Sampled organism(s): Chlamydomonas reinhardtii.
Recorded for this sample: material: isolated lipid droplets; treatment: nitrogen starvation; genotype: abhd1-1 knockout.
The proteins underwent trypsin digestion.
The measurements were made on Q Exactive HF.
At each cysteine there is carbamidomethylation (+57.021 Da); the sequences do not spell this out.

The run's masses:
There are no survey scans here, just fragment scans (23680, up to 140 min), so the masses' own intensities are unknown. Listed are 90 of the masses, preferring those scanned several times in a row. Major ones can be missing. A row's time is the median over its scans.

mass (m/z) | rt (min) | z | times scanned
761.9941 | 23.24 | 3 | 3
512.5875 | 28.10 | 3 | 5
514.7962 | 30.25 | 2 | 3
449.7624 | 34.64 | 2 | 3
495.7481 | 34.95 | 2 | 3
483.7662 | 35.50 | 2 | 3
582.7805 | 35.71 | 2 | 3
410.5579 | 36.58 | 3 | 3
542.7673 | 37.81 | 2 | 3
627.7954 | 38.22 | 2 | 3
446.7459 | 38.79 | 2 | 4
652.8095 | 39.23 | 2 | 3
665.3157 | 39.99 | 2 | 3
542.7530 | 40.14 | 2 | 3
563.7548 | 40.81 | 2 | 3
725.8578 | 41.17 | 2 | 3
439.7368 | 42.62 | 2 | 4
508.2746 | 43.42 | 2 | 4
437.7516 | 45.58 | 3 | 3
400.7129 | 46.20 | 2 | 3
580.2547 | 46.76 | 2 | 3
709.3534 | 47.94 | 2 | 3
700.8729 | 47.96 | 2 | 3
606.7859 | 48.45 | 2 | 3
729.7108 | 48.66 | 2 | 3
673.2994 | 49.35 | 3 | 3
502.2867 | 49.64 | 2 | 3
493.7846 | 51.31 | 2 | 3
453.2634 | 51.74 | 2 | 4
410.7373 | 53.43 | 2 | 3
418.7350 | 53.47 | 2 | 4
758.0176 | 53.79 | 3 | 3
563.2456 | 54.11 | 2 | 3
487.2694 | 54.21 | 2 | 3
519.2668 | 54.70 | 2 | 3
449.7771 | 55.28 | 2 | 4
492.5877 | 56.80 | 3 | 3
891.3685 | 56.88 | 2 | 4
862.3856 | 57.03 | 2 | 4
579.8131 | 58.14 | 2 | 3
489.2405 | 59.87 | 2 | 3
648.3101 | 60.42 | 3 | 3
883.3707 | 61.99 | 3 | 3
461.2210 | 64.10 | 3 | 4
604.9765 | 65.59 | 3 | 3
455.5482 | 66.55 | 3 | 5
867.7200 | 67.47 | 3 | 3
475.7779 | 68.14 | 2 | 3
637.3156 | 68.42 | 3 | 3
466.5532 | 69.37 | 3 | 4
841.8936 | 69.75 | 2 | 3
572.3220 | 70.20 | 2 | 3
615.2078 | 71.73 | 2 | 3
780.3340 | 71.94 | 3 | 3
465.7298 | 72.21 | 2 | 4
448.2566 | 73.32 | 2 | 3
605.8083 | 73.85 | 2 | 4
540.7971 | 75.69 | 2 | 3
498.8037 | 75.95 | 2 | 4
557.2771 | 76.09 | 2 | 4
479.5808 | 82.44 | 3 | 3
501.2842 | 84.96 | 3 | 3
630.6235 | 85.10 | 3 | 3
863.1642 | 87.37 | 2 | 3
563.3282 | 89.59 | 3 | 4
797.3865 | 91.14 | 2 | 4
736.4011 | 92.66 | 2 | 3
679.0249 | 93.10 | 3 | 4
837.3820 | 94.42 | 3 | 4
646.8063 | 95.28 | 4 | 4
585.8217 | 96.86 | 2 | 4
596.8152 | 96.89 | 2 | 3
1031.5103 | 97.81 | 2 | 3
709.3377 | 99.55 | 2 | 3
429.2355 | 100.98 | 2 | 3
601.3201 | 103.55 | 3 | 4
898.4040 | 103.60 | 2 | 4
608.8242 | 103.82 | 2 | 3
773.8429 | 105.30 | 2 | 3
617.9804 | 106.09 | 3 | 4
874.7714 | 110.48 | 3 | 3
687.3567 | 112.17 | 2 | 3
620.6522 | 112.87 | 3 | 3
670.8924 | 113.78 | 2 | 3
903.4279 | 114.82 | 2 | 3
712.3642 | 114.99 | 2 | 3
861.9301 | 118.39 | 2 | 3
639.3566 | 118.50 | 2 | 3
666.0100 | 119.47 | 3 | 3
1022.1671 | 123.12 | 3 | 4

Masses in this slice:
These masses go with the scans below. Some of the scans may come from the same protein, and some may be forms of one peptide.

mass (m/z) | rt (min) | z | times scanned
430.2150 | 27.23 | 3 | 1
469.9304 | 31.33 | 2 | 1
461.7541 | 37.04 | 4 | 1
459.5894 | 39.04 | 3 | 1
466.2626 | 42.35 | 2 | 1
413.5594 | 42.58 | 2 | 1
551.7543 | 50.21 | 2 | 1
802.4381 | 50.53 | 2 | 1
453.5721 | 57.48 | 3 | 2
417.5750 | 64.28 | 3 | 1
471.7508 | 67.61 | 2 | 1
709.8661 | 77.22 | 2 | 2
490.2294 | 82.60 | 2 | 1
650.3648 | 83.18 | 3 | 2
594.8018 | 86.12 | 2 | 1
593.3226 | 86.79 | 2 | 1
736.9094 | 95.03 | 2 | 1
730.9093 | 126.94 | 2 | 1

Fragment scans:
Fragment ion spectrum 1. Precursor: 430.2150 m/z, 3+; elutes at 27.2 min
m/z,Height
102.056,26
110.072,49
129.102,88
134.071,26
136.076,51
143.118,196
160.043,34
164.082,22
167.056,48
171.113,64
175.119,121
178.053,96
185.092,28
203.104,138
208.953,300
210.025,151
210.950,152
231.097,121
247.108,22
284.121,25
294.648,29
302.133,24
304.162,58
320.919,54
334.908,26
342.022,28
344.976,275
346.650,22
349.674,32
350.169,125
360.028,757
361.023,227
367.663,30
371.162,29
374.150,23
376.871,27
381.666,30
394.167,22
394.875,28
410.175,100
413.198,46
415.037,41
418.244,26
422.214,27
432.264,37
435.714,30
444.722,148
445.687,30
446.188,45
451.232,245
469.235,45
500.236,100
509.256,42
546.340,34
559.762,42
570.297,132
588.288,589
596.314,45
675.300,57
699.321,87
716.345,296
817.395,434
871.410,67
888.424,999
Assigned peaks: 175.119 = y1; 304.162 = y2; 451.232 = y3; 588.288 = y4; 294.648 = y4²⁺; 716.345 = y5; 817.395 = y6; 888.424 = y7; 444.722 = y7²⁺; 559.762 = y9²⁺; 171.113 = b2; 699.321 = y5-NH3; 349.674 = y5-H2O²⁺; 350.169 = y5-NH3²⁺; 871.410 = y7-NH3; 435.714 = y7-H2O²⁺; 500.236 = y8-H2O²⁺; 143.118 = a2; 203.104 = int TE-CO; 231.097 = int TE; 302.133 = int TEA; 102.056 = Imm-E; 110.072 = Imm-H
Matches:
  AVTEATQHFER	0.99
Protein: NAD(P) transhydrogenase, mitochondrial (CHLRE_01g054500v5, A8JCP5)

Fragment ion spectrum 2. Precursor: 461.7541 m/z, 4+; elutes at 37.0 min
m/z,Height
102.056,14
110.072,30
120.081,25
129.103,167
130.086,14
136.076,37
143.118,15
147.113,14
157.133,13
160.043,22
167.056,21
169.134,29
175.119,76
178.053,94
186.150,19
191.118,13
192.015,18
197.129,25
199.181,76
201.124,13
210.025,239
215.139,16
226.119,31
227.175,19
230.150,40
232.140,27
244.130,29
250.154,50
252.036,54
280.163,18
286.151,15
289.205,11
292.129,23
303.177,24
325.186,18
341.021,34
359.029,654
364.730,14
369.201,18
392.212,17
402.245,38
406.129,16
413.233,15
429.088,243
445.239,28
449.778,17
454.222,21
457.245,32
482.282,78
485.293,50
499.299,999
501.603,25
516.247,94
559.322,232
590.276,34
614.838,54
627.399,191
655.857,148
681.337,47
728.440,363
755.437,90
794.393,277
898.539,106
Assigned peaks: 175.119 = y1; 303.177 = y2; 402.245 = y3; 499.299 = y4; 250.154 = y4²⁺; 627.399 = y5; 728.440 = y6; 364.730 = y6²⁺; 898.539 = y8; 449.778 = y8²⁺; 485.293 = y9²⁺; 501.603 = y13³⁺; 227.175 = b2; 286.151 = y2-NH3; 199.181 = a2; 457.245 = prec-H2O⁴⁺; 325.186 = int PVQ; 406.129 = int M(ox)EE; 102.056 = Imm-E
Matches:
  ILDKM(ox)EEAGLTKPVQR	0.99
Protein: ABC transporter domain-containing protein (CHLRE_11g467781v5, A0A2K3D802)

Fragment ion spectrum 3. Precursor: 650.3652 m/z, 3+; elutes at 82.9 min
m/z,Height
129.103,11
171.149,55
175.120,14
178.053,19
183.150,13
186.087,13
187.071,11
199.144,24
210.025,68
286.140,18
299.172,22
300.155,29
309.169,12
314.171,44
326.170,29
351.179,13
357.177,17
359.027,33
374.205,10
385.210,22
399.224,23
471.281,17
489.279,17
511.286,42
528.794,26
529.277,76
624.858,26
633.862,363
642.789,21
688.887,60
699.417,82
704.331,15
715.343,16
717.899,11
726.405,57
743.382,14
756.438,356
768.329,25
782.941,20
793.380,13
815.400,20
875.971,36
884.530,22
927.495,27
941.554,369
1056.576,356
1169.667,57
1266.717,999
Assigned peaks: 175.120 = y1; 489.279 = y4; 699.417 = y6; 756.438 = y7; 884.530 = y8; 941.554 = y9; 471.281 = y9²⁺; 1056.576 = y10; 528.794 = y10²⁺; 1169.667 = y11; 1266.717 = y12; 633.862 = y12²⁺; 726.405 = y14²⁺; 782.941 = y15²⁺; 875.971 = y17²⁺; 199.144 = b2; 314.171 = b3; 385.210 = b4; 624.858 = y12-H2O²⁺; 688.887 = y13-H2O²⁺; 717.899 = y14-NH3²⁺; 171.149 = a2; 186.087 = int GQ; 187.071 = int DA; 286.140 = int VDA; 299.172 = int LGQ; 300.155 = int DAL; 326.170 = int PID; 357.177 = int DALG; 399.224 = int VDAL; 511.286 = int PIDGK
Matches:
  VVDALGQPIDGKGPLTNVR	0.99
Protein: ATP synthase subunit alpha (atpA, Q96550)

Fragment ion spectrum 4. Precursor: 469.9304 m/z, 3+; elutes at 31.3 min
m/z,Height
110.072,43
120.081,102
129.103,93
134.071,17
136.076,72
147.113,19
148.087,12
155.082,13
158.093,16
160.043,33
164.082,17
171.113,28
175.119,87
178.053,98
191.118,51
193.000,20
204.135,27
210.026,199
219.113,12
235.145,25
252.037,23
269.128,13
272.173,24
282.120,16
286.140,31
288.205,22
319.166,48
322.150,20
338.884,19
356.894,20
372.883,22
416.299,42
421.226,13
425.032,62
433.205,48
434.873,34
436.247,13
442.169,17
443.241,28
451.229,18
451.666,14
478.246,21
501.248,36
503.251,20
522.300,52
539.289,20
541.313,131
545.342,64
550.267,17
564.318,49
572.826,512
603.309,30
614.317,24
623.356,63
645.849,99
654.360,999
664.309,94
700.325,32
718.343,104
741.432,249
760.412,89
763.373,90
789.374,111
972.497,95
Assigned peaks: 175.119 = y1; 288.205 = y2; 416.299 = y3; 545.342 = y4; 522.300 = y8²⁺; 572.826 = y9²⁺; 654.360 = y10²⁺; 763.373 = b6; 158.093 = y1-NH3; 741.432 = y6-H2O; 564.318 = y9-NH3²⁺; 645.849 = y10-NH3²⁺; 235.145 = a2; 136.076 = Imm-Y
Matches:
  VYTRQDVEKLR via the M+1 peak	0.99
Protein: isocitrate lyase (CHLRE_06g282800v5, A8J244)

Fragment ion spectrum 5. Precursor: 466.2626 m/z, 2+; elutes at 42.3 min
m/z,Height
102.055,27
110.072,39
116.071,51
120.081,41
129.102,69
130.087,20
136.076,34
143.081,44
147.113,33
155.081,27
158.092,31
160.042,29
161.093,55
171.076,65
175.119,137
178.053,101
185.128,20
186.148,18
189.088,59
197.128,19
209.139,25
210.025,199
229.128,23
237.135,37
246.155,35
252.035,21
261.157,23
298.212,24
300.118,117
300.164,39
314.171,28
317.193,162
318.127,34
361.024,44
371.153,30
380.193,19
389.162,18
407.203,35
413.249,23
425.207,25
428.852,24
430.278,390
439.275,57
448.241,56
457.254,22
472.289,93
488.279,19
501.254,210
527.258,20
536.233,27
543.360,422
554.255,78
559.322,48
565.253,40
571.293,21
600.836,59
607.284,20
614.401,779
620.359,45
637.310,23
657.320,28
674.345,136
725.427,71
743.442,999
Assigned peaks: 175.119 = y1; 246.155 = y2; 317.193 = y3; 430.278 = y4; 543.360 = y5; 614.401 = y6; 743.442 = y7; 189.088 = b2; 318.127 = b3; 389.162 = b4; 158.092 = y1-NH3; 229.128 = y2-NH3; 300.164 = y3-NH3; 413.249 = y4-NH3; 725.427 = y7-H2O; 171.076 = b2-H2O; 300.118 = b3-H2O; 371.153 = b4-H2O; 161.093 = a2; 457.254 = prec-H2O²⁺; 143.081 = int AA; 185.128 = int AL; 298.212 = int ALL; 314.171 = int EAL; 102.055 = Imm-E
Matches:
  STEALLAAR	0.99
Protein: SAM domain-containing protein (CHLRE_10g419950v5, A0A2K3D937)

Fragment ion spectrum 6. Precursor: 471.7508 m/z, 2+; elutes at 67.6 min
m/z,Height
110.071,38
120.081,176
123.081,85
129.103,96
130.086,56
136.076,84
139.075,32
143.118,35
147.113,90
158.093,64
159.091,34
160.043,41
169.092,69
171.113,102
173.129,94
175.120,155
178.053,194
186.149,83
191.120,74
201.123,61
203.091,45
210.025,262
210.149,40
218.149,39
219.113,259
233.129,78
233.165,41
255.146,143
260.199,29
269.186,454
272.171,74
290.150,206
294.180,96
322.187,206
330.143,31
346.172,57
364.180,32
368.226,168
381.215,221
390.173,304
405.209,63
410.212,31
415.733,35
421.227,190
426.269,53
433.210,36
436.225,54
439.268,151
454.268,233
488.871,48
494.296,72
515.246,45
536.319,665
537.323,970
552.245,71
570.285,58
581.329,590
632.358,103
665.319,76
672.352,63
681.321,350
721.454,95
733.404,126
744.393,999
Assigned peaks: 147.113 = y1; 294.180 = y2; 381.215 = y3; 494.296 = y4; 581.329 = y5; 744.393 = y6; 421.227 = y7²⁺; 129.103 = y1-H2O; 130.086 = y1-NH3; 171.113 = a2; 120.081 = Imm-F; 136.076 = Imm-Y
Matches:
  TPYSLSFK	0.99
Protein: Pherophorin domain-containing protein (CHLRE_02g094450v5, A0A2K3E1H8)

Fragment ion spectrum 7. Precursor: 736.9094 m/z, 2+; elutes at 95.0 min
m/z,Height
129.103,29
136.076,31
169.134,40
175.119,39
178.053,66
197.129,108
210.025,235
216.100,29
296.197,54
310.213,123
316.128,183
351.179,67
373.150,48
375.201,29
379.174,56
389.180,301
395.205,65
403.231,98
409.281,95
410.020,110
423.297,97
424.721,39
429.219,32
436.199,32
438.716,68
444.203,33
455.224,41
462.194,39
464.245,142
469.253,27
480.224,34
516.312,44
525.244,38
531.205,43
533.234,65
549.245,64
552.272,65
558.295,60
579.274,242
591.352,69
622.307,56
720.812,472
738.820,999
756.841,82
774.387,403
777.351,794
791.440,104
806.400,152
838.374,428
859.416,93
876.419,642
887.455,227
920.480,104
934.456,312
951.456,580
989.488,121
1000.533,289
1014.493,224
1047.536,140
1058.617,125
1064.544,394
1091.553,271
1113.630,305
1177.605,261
Assigned peaks: 175.119 = y1; 838.374 = y8; 951.456 = y9; 1064.544 = y10; 197.129 = b2; 296.197 = b3; 409.281 = b4; 887.455 = y9-CH4SO; 1113.630 = y11-CH4SO; 169.134 = a2
Matches:
  VPVLLITDSM(ox)AAAR	0.99
Protein: Pyruvate kinase (CHLRE_03g144847v5, A0A2K3DV78)

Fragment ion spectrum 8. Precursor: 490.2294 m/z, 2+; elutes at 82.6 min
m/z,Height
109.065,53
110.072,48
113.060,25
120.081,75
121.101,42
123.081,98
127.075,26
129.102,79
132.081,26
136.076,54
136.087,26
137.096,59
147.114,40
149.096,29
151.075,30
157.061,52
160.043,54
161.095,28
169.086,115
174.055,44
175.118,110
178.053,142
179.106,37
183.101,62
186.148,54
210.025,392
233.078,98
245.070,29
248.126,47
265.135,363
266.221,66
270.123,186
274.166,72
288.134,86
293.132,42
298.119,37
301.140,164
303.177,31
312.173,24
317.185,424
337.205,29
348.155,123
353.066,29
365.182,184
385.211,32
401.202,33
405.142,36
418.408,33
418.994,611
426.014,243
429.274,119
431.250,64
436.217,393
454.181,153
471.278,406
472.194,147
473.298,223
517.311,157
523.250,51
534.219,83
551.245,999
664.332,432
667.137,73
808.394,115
Assigned peaks: 147.114 = y1; 365.182 = y2; 436.217 = y3; 551.245 = y4; 664.332 = y5; 129.102 = y1-H2O; 348.155 = y2-NH3; 534.219 = y4-NH3; 298.119 = b2-H2O; 288.134 = a2; 405.142 = int DAW(diox)
Matches:
  EWIDAW(diox)K	0.90
Protein: Chlorophyll a-b binding protein, chloroplastic (LhcI-1, Q75VZ0)

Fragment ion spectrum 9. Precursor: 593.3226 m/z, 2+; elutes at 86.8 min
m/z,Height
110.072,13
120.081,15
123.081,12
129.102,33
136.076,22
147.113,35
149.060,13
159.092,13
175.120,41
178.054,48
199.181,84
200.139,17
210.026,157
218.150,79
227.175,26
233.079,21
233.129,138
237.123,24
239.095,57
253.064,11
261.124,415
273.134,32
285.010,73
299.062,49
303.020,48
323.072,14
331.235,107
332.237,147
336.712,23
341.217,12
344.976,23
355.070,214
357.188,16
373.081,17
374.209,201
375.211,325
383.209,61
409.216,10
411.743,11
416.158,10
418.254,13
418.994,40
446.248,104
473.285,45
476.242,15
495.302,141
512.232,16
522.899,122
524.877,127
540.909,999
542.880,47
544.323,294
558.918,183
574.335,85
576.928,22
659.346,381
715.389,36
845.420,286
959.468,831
Assigned peaks: 175.120 = y1; 374.209 = y3; 473.285 = y4; 544.323 = y5; 659.346 = y6; 845.420 = y7; 959.468 = y8; 227.175 = b2; 341.217 = b3; 357.188 = y3-NH3; 199.181 = a2; 416.158 = int NWD; 159.092 = Imm-W
Matches:
  LINWDAVAQR	0.99
Protein: Superoxide dismutase (Q42683)

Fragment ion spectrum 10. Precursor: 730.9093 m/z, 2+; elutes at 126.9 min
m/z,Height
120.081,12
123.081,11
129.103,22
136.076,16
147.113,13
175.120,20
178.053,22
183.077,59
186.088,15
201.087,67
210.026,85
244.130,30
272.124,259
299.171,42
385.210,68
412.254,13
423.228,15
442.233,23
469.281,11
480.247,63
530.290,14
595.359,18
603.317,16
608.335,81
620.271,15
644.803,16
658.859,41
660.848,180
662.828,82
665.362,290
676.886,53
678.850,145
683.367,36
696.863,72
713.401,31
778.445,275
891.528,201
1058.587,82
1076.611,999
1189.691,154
Assigned peaks: 147.113 = y1; 423.228 = y3; 480.247 = y4; 608.335 = y5; 665.362 = y6; 778.445 = y7; 891.528 = y8; 1076.611 = y10; 1189.691 = y11; 595.359 = y11²⁺; 201.087 = b2; 272.124 = b3; 385.210 = b4; 442.233 = b5; 683.367 = b7; 129.103 = y1-H2O; 1058.587 = y10-H2O; 530.290 = y10-NH3²⁺; 183.077 = b2-H2O; 244.130 = a3; 186.088 = int GQ; 299.171 = int IGQ; 412.254 = int IGQL; 120.081 = Imm-F
Matches:
  (ac)-SAAIGQLLGKGFEK	0.99
Protein: Uncharacterized protein (CHLRE_09g395350v5, A0A2K3DD83)

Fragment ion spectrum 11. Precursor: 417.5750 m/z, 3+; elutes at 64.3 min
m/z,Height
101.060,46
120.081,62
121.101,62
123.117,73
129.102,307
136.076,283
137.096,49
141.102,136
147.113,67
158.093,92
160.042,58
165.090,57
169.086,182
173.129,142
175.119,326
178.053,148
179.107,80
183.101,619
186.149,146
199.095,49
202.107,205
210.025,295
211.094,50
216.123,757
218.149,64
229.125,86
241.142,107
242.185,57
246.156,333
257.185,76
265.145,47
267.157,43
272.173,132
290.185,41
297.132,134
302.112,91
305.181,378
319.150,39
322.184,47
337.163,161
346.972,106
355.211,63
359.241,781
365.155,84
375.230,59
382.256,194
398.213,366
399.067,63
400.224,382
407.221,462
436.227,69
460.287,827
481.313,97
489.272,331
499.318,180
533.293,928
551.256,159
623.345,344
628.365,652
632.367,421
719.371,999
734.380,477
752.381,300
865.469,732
Assigned peaks: 175.119 = y1; 246.156 = y2; 359.241 = y3; 460.287 = y4; 623.345 = y5; 752.381 = y6; 865.469 = y7; 499.318 = b5; 628.365 = b6; 158.093 = y1-NH3; 229.125 = y2-NH3; 734.380 = y6-H2O; 481.313 = b5-H2O; 136.076 = Imm-Y
Matches:
  GSIKIEYTLAR	0.99
Protein: isocitrate lyase (CHLRE_06g282800v5, A8J244)

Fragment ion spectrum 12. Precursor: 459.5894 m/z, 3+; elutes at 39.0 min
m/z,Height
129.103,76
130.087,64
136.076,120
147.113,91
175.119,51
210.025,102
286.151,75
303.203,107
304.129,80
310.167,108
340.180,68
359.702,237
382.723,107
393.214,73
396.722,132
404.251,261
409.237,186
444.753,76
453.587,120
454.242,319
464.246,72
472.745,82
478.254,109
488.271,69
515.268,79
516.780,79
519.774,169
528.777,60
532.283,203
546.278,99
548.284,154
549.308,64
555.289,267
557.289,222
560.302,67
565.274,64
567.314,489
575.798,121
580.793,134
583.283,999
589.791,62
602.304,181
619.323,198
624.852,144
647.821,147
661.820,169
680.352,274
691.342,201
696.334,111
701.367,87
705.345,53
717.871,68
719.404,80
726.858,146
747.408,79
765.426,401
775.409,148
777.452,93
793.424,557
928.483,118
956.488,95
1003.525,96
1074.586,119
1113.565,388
Assigned peaks: 147.113 = y1; 303.203 = y3; 404.251 = y4; 567.314 = y5; 777.452 = y7; 624.852 = y11²⁺; 129.103 = y1-H2O; 130.087 = y1-NH3; 549.308 = y5-H2O; 454.242 = b4-NH3; 583.283 = b5-NH3; 340.180 = b6-H2O²⁺; 793.424 = b7-NH3; 396.722 = b7-H2O²⁺; 956.488 = b8-NH3; 478.254 = b8-H2O²⁺; 528.777 = b9-H2O²⁺; 1113.565 = b10-H2O; 557.289 = b10-H2O²⁺; 453.587 = prec-H2O³⁺; 286.151 = int RE; 136.076 = Imm-Y
Matches:
  QSVREPLYTGVK	0.99
Protein: ATP synthase subunit alpha (atpA, Q96550)

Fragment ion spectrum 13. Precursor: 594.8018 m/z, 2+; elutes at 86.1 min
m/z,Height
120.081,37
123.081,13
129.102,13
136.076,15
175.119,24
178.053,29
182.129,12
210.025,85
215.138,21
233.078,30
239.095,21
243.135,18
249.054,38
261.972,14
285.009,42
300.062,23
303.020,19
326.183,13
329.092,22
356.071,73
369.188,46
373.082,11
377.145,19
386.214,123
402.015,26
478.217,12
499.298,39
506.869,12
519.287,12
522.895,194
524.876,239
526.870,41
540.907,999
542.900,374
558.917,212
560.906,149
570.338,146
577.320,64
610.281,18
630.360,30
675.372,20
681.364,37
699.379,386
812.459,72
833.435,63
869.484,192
Assigned peaks: 175.119 = y1; 386.214 = y4; 499.298 = y5; 570.338 = y6; 699.379 = y7; 812.459 = y8; 869.484 = y9; 377.145 = b4; 369.188 = y4-NH3; 681.364 = y7-H2O; 120.081 = Imm-F
Matches:
  GDFGIEALPGGR	0.99
Protein: Kelch repeat protein (CHLRE_03g192350v5, A8IWE8)

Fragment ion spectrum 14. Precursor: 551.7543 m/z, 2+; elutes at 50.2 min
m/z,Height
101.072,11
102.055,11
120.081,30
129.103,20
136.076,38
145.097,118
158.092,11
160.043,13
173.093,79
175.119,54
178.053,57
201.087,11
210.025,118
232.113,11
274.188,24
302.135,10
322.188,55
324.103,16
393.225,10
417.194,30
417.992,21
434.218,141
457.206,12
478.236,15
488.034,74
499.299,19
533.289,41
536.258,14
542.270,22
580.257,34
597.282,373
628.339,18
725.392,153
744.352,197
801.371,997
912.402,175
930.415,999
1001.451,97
Assigned peaks: 175.119 = y1; 274.188 = y2; 434.218 = y3; 597.282 = y4; 744.352 = y5; 801.371 = y6; 930.415 = y7; 1001.451 = y8; 173.093 = b2; 302.135 = b3; 158.092 = y1-NH3; 417.194 = y3-NH3; 580.257 = y4-NH3; 912.402 = y7-H2O; 145.097 = a2; 201.087 = int AE; 324.103 = int YC; 102.055 = Imm-E; 120.081 = Imm-F; 136.076 = Imm-Y
Matches:
  TAEGFYCVR	0.99
Protein: isocitrate lyase (CHLRE_06g282800v5, A8J244)

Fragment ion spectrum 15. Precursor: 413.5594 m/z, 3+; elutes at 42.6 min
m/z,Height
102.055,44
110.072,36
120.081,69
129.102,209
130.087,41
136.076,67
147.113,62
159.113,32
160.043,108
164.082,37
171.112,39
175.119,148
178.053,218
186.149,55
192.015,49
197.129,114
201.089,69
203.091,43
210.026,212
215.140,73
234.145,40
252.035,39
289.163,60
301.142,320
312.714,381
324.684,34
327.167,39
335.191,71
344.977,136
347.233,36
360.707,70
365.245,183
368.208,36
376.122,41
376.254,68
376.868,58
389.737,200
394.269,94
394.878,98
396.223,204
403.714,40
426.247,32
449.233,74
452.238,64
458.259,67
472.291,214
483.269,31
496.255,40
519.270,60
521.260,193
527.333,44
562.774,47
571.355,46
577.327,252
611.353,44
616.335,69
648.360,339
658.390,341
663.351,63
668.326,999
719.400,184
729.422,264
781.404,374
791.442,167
Assigned peaks: 147.113 = y1; 234.145 = y2; 335.191 = y3; 521.260 = y5; 668.326 = y6; 781.404 = y7; 215.140 = b2; 458.259 = b4; 571.355 = b5; 129.102 = y1-H2O; 130.087 = y1-NH3; 197.129 = b2-H2O; 102.055 = Imm-E; 120.081 = Imm-F
Matches:
  ITDKIFGETSK	0.99
Protein: phosphoglucomutase (alpha-D-glucose-1,6-bisphosphate-dependent) (CHLRE_06g278210v5, A8J8Z1)

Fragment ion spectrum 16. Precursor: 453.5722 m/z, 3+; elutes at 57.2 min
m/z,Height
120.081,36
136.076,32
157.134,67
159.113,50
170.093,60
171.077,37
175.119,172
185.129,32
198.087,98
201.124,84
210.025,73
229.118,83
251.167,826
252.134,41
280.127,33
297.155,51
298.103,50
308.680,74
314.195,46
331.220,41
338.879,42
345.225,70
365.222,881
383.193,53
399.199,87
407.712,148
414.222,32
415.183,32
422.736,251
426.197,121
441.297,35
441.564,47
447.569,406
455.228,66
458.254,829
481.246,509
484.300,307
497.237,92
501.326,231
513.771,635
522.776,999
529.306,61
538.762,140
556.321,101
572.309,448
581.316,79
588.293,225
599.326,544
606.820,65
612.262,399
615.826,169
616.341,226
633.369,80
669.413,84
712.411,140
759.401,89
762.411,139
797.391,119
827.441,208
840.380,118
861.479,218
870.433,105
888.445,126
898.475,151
Assigned peaks: no assignments
Matches: no peptide assigned

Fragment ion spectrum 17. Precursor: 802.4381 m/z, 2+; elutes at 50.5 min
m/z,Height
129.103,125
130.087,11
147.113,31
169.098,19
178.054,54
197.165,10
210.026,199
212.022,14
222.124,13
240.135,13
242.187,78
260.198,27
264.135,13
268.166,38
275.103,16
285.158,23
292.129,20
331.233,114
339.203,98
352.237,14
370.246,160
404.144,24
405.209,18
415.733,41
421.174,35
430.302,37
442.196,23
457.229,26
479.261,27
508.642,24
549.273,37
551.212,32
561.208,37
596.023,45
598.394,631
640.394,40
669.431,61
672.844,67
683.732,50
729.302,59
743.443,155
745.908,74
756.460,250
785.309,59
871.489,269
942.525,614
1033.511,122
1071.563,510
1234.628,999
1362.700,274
Assigned peaks: 147.113 = y1; 260.198 = y2; 331.233 = y3; 430.302 = y4; 598.394 = y6; 669.431 = y7; 756.460 = y8; 871.489 = y9; 942.525 = y10; 1071.563 = y11; 1234.628 = y12; 1362.700 = y13; 242.187 = b2; 370.246 = b3; 672.844 = b13²⁺; 129.103 = y1-H2O; 130.087 = y1-NH3; 352.237 = b3-H2O; 169.098 = int AP; 240.135 = int APA; 264.135 = int QY-CO; 268.166 = int PAV; 292.129 = int QY; 339.203 = int APAV; 421.174 = int QYE
Matches:
  LKQYEADSAPAVALK	0.99
Protein: Photosystem I reaction center subunit III, chloroplastic (PSAF, P12356)

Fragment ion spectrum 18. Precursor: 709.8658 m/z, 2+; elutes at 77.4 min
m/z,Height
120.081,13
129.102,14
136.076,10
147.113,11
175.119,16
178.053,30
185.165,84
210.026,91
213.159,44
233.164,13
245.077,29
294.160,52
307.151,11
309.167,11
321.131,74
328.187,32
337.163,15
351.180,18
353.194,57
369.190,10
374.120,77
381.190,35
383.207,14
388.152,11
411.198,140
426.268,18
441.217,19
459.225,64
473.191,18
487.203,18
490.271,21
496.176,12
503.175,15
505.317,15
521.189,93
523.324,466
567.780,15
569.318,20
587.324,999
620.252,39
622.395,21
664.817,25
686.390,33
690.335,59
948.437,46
Assigned peaks: 147.113 = y1; 490.271 = y4; 587.324 = y5; 686.390 = y6; 213.159 = b2; 328.187 = b3; 129.102 = y1-H2O; 426.268 = y4-CH4SO; 523.324 = y5-CH4SO; 622.395 = y6-CH4SO; 185.165 = a2; 245.077 = int DE; 374.120 = int DEE; 441.217 = int PPVM(ox); 473.191 = int VDEE; 521.189 = int DEEF; 120.081 = Imm-F
Matches:
  IVDEEFVPPVM(ox)K	0.99
Protein: Proton pump-interactor 1 (CHLRE_03g194350v5, A0A2K3DYI3)

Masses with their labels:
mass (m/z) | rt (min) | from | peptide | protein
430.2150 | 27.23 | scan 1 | AVTEATQHFER | NAD(P) transhydrogenase, mitochondrial (A8JCP5)
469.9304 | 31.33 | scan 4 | VYTRQDVEKLR via the M+1 peak | isocitrate lyase (A8J244)
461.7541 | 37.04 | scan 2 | ILDKM(ox)EEAGLTKPVQR | ABC transporter domain-containing protein (A0A2K3D802)
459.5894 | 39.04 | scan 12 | QSVREPLYTGVK | atpA
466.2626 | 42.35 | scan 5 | STEALLAAR | SAM domain-containing protein (A0A2K3D937)
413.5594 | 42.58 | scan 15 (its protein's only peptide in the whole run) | ITDKIFGETSK | phosphoglucomutase (alpha-D-glucose-1,6-bisphosphate-dependent) (A8J8Z1) (rests on one peptide)
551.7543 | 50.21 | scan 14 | TAEGFYCVR | isocitrate lyase (A8J244)
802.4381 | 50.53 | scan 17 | LKQYEADSAPAVALK | PSAF
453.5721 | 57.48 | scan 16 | unknown | -
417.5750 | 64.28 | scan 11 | GSIKIEYTLAR | isocitrate lyase (A8J244)
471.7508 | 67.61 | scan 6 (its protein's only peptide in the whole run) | TPYSLSFK | Pherophorin domain-containing protein (A0A2K3E1H8) (rests on one peptide)
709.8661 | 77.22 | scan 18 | IVDEEFVPPVM(ox)K | Proton pump-interactor 1 (A0A2K3DYI3)
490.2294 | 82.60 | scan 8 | EWIDAW(diox)K | LhcI-1
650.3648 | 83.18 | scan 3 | VVDALGQPIDGKGPLTNVR | atpA
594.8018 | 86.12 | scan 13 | GDFGIEALPGGR | Kelch repeat protein (A8IWE8)
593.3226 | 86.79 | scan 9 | LINWDAVAQR | Superoxide dismutase (Q42683)
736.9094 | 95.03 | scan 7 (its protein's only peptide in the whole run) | VPVLLITDSM(ox)AAAR | Pyruvate kinase (A0A2K3DV78) (rests on one peptide)
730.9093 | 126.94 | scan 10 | (ac)-SAAIGQLLGKGFEK | Uncharacterized protein (A0A2K3DD83)

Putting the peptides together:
- Scans 3 and 12: 2 peptides of ATP synthase subunit alpha (atpA, Q96550). These scans cover residues 170-188 and 203-214 of its 569 residues.
- Scans 4, 11 and 14: 3 peptides of isocitrate lyase (CHLRE_06g282800v5, A8J244). These scans cover residues 17-38 and 241-249 of its 417 residues.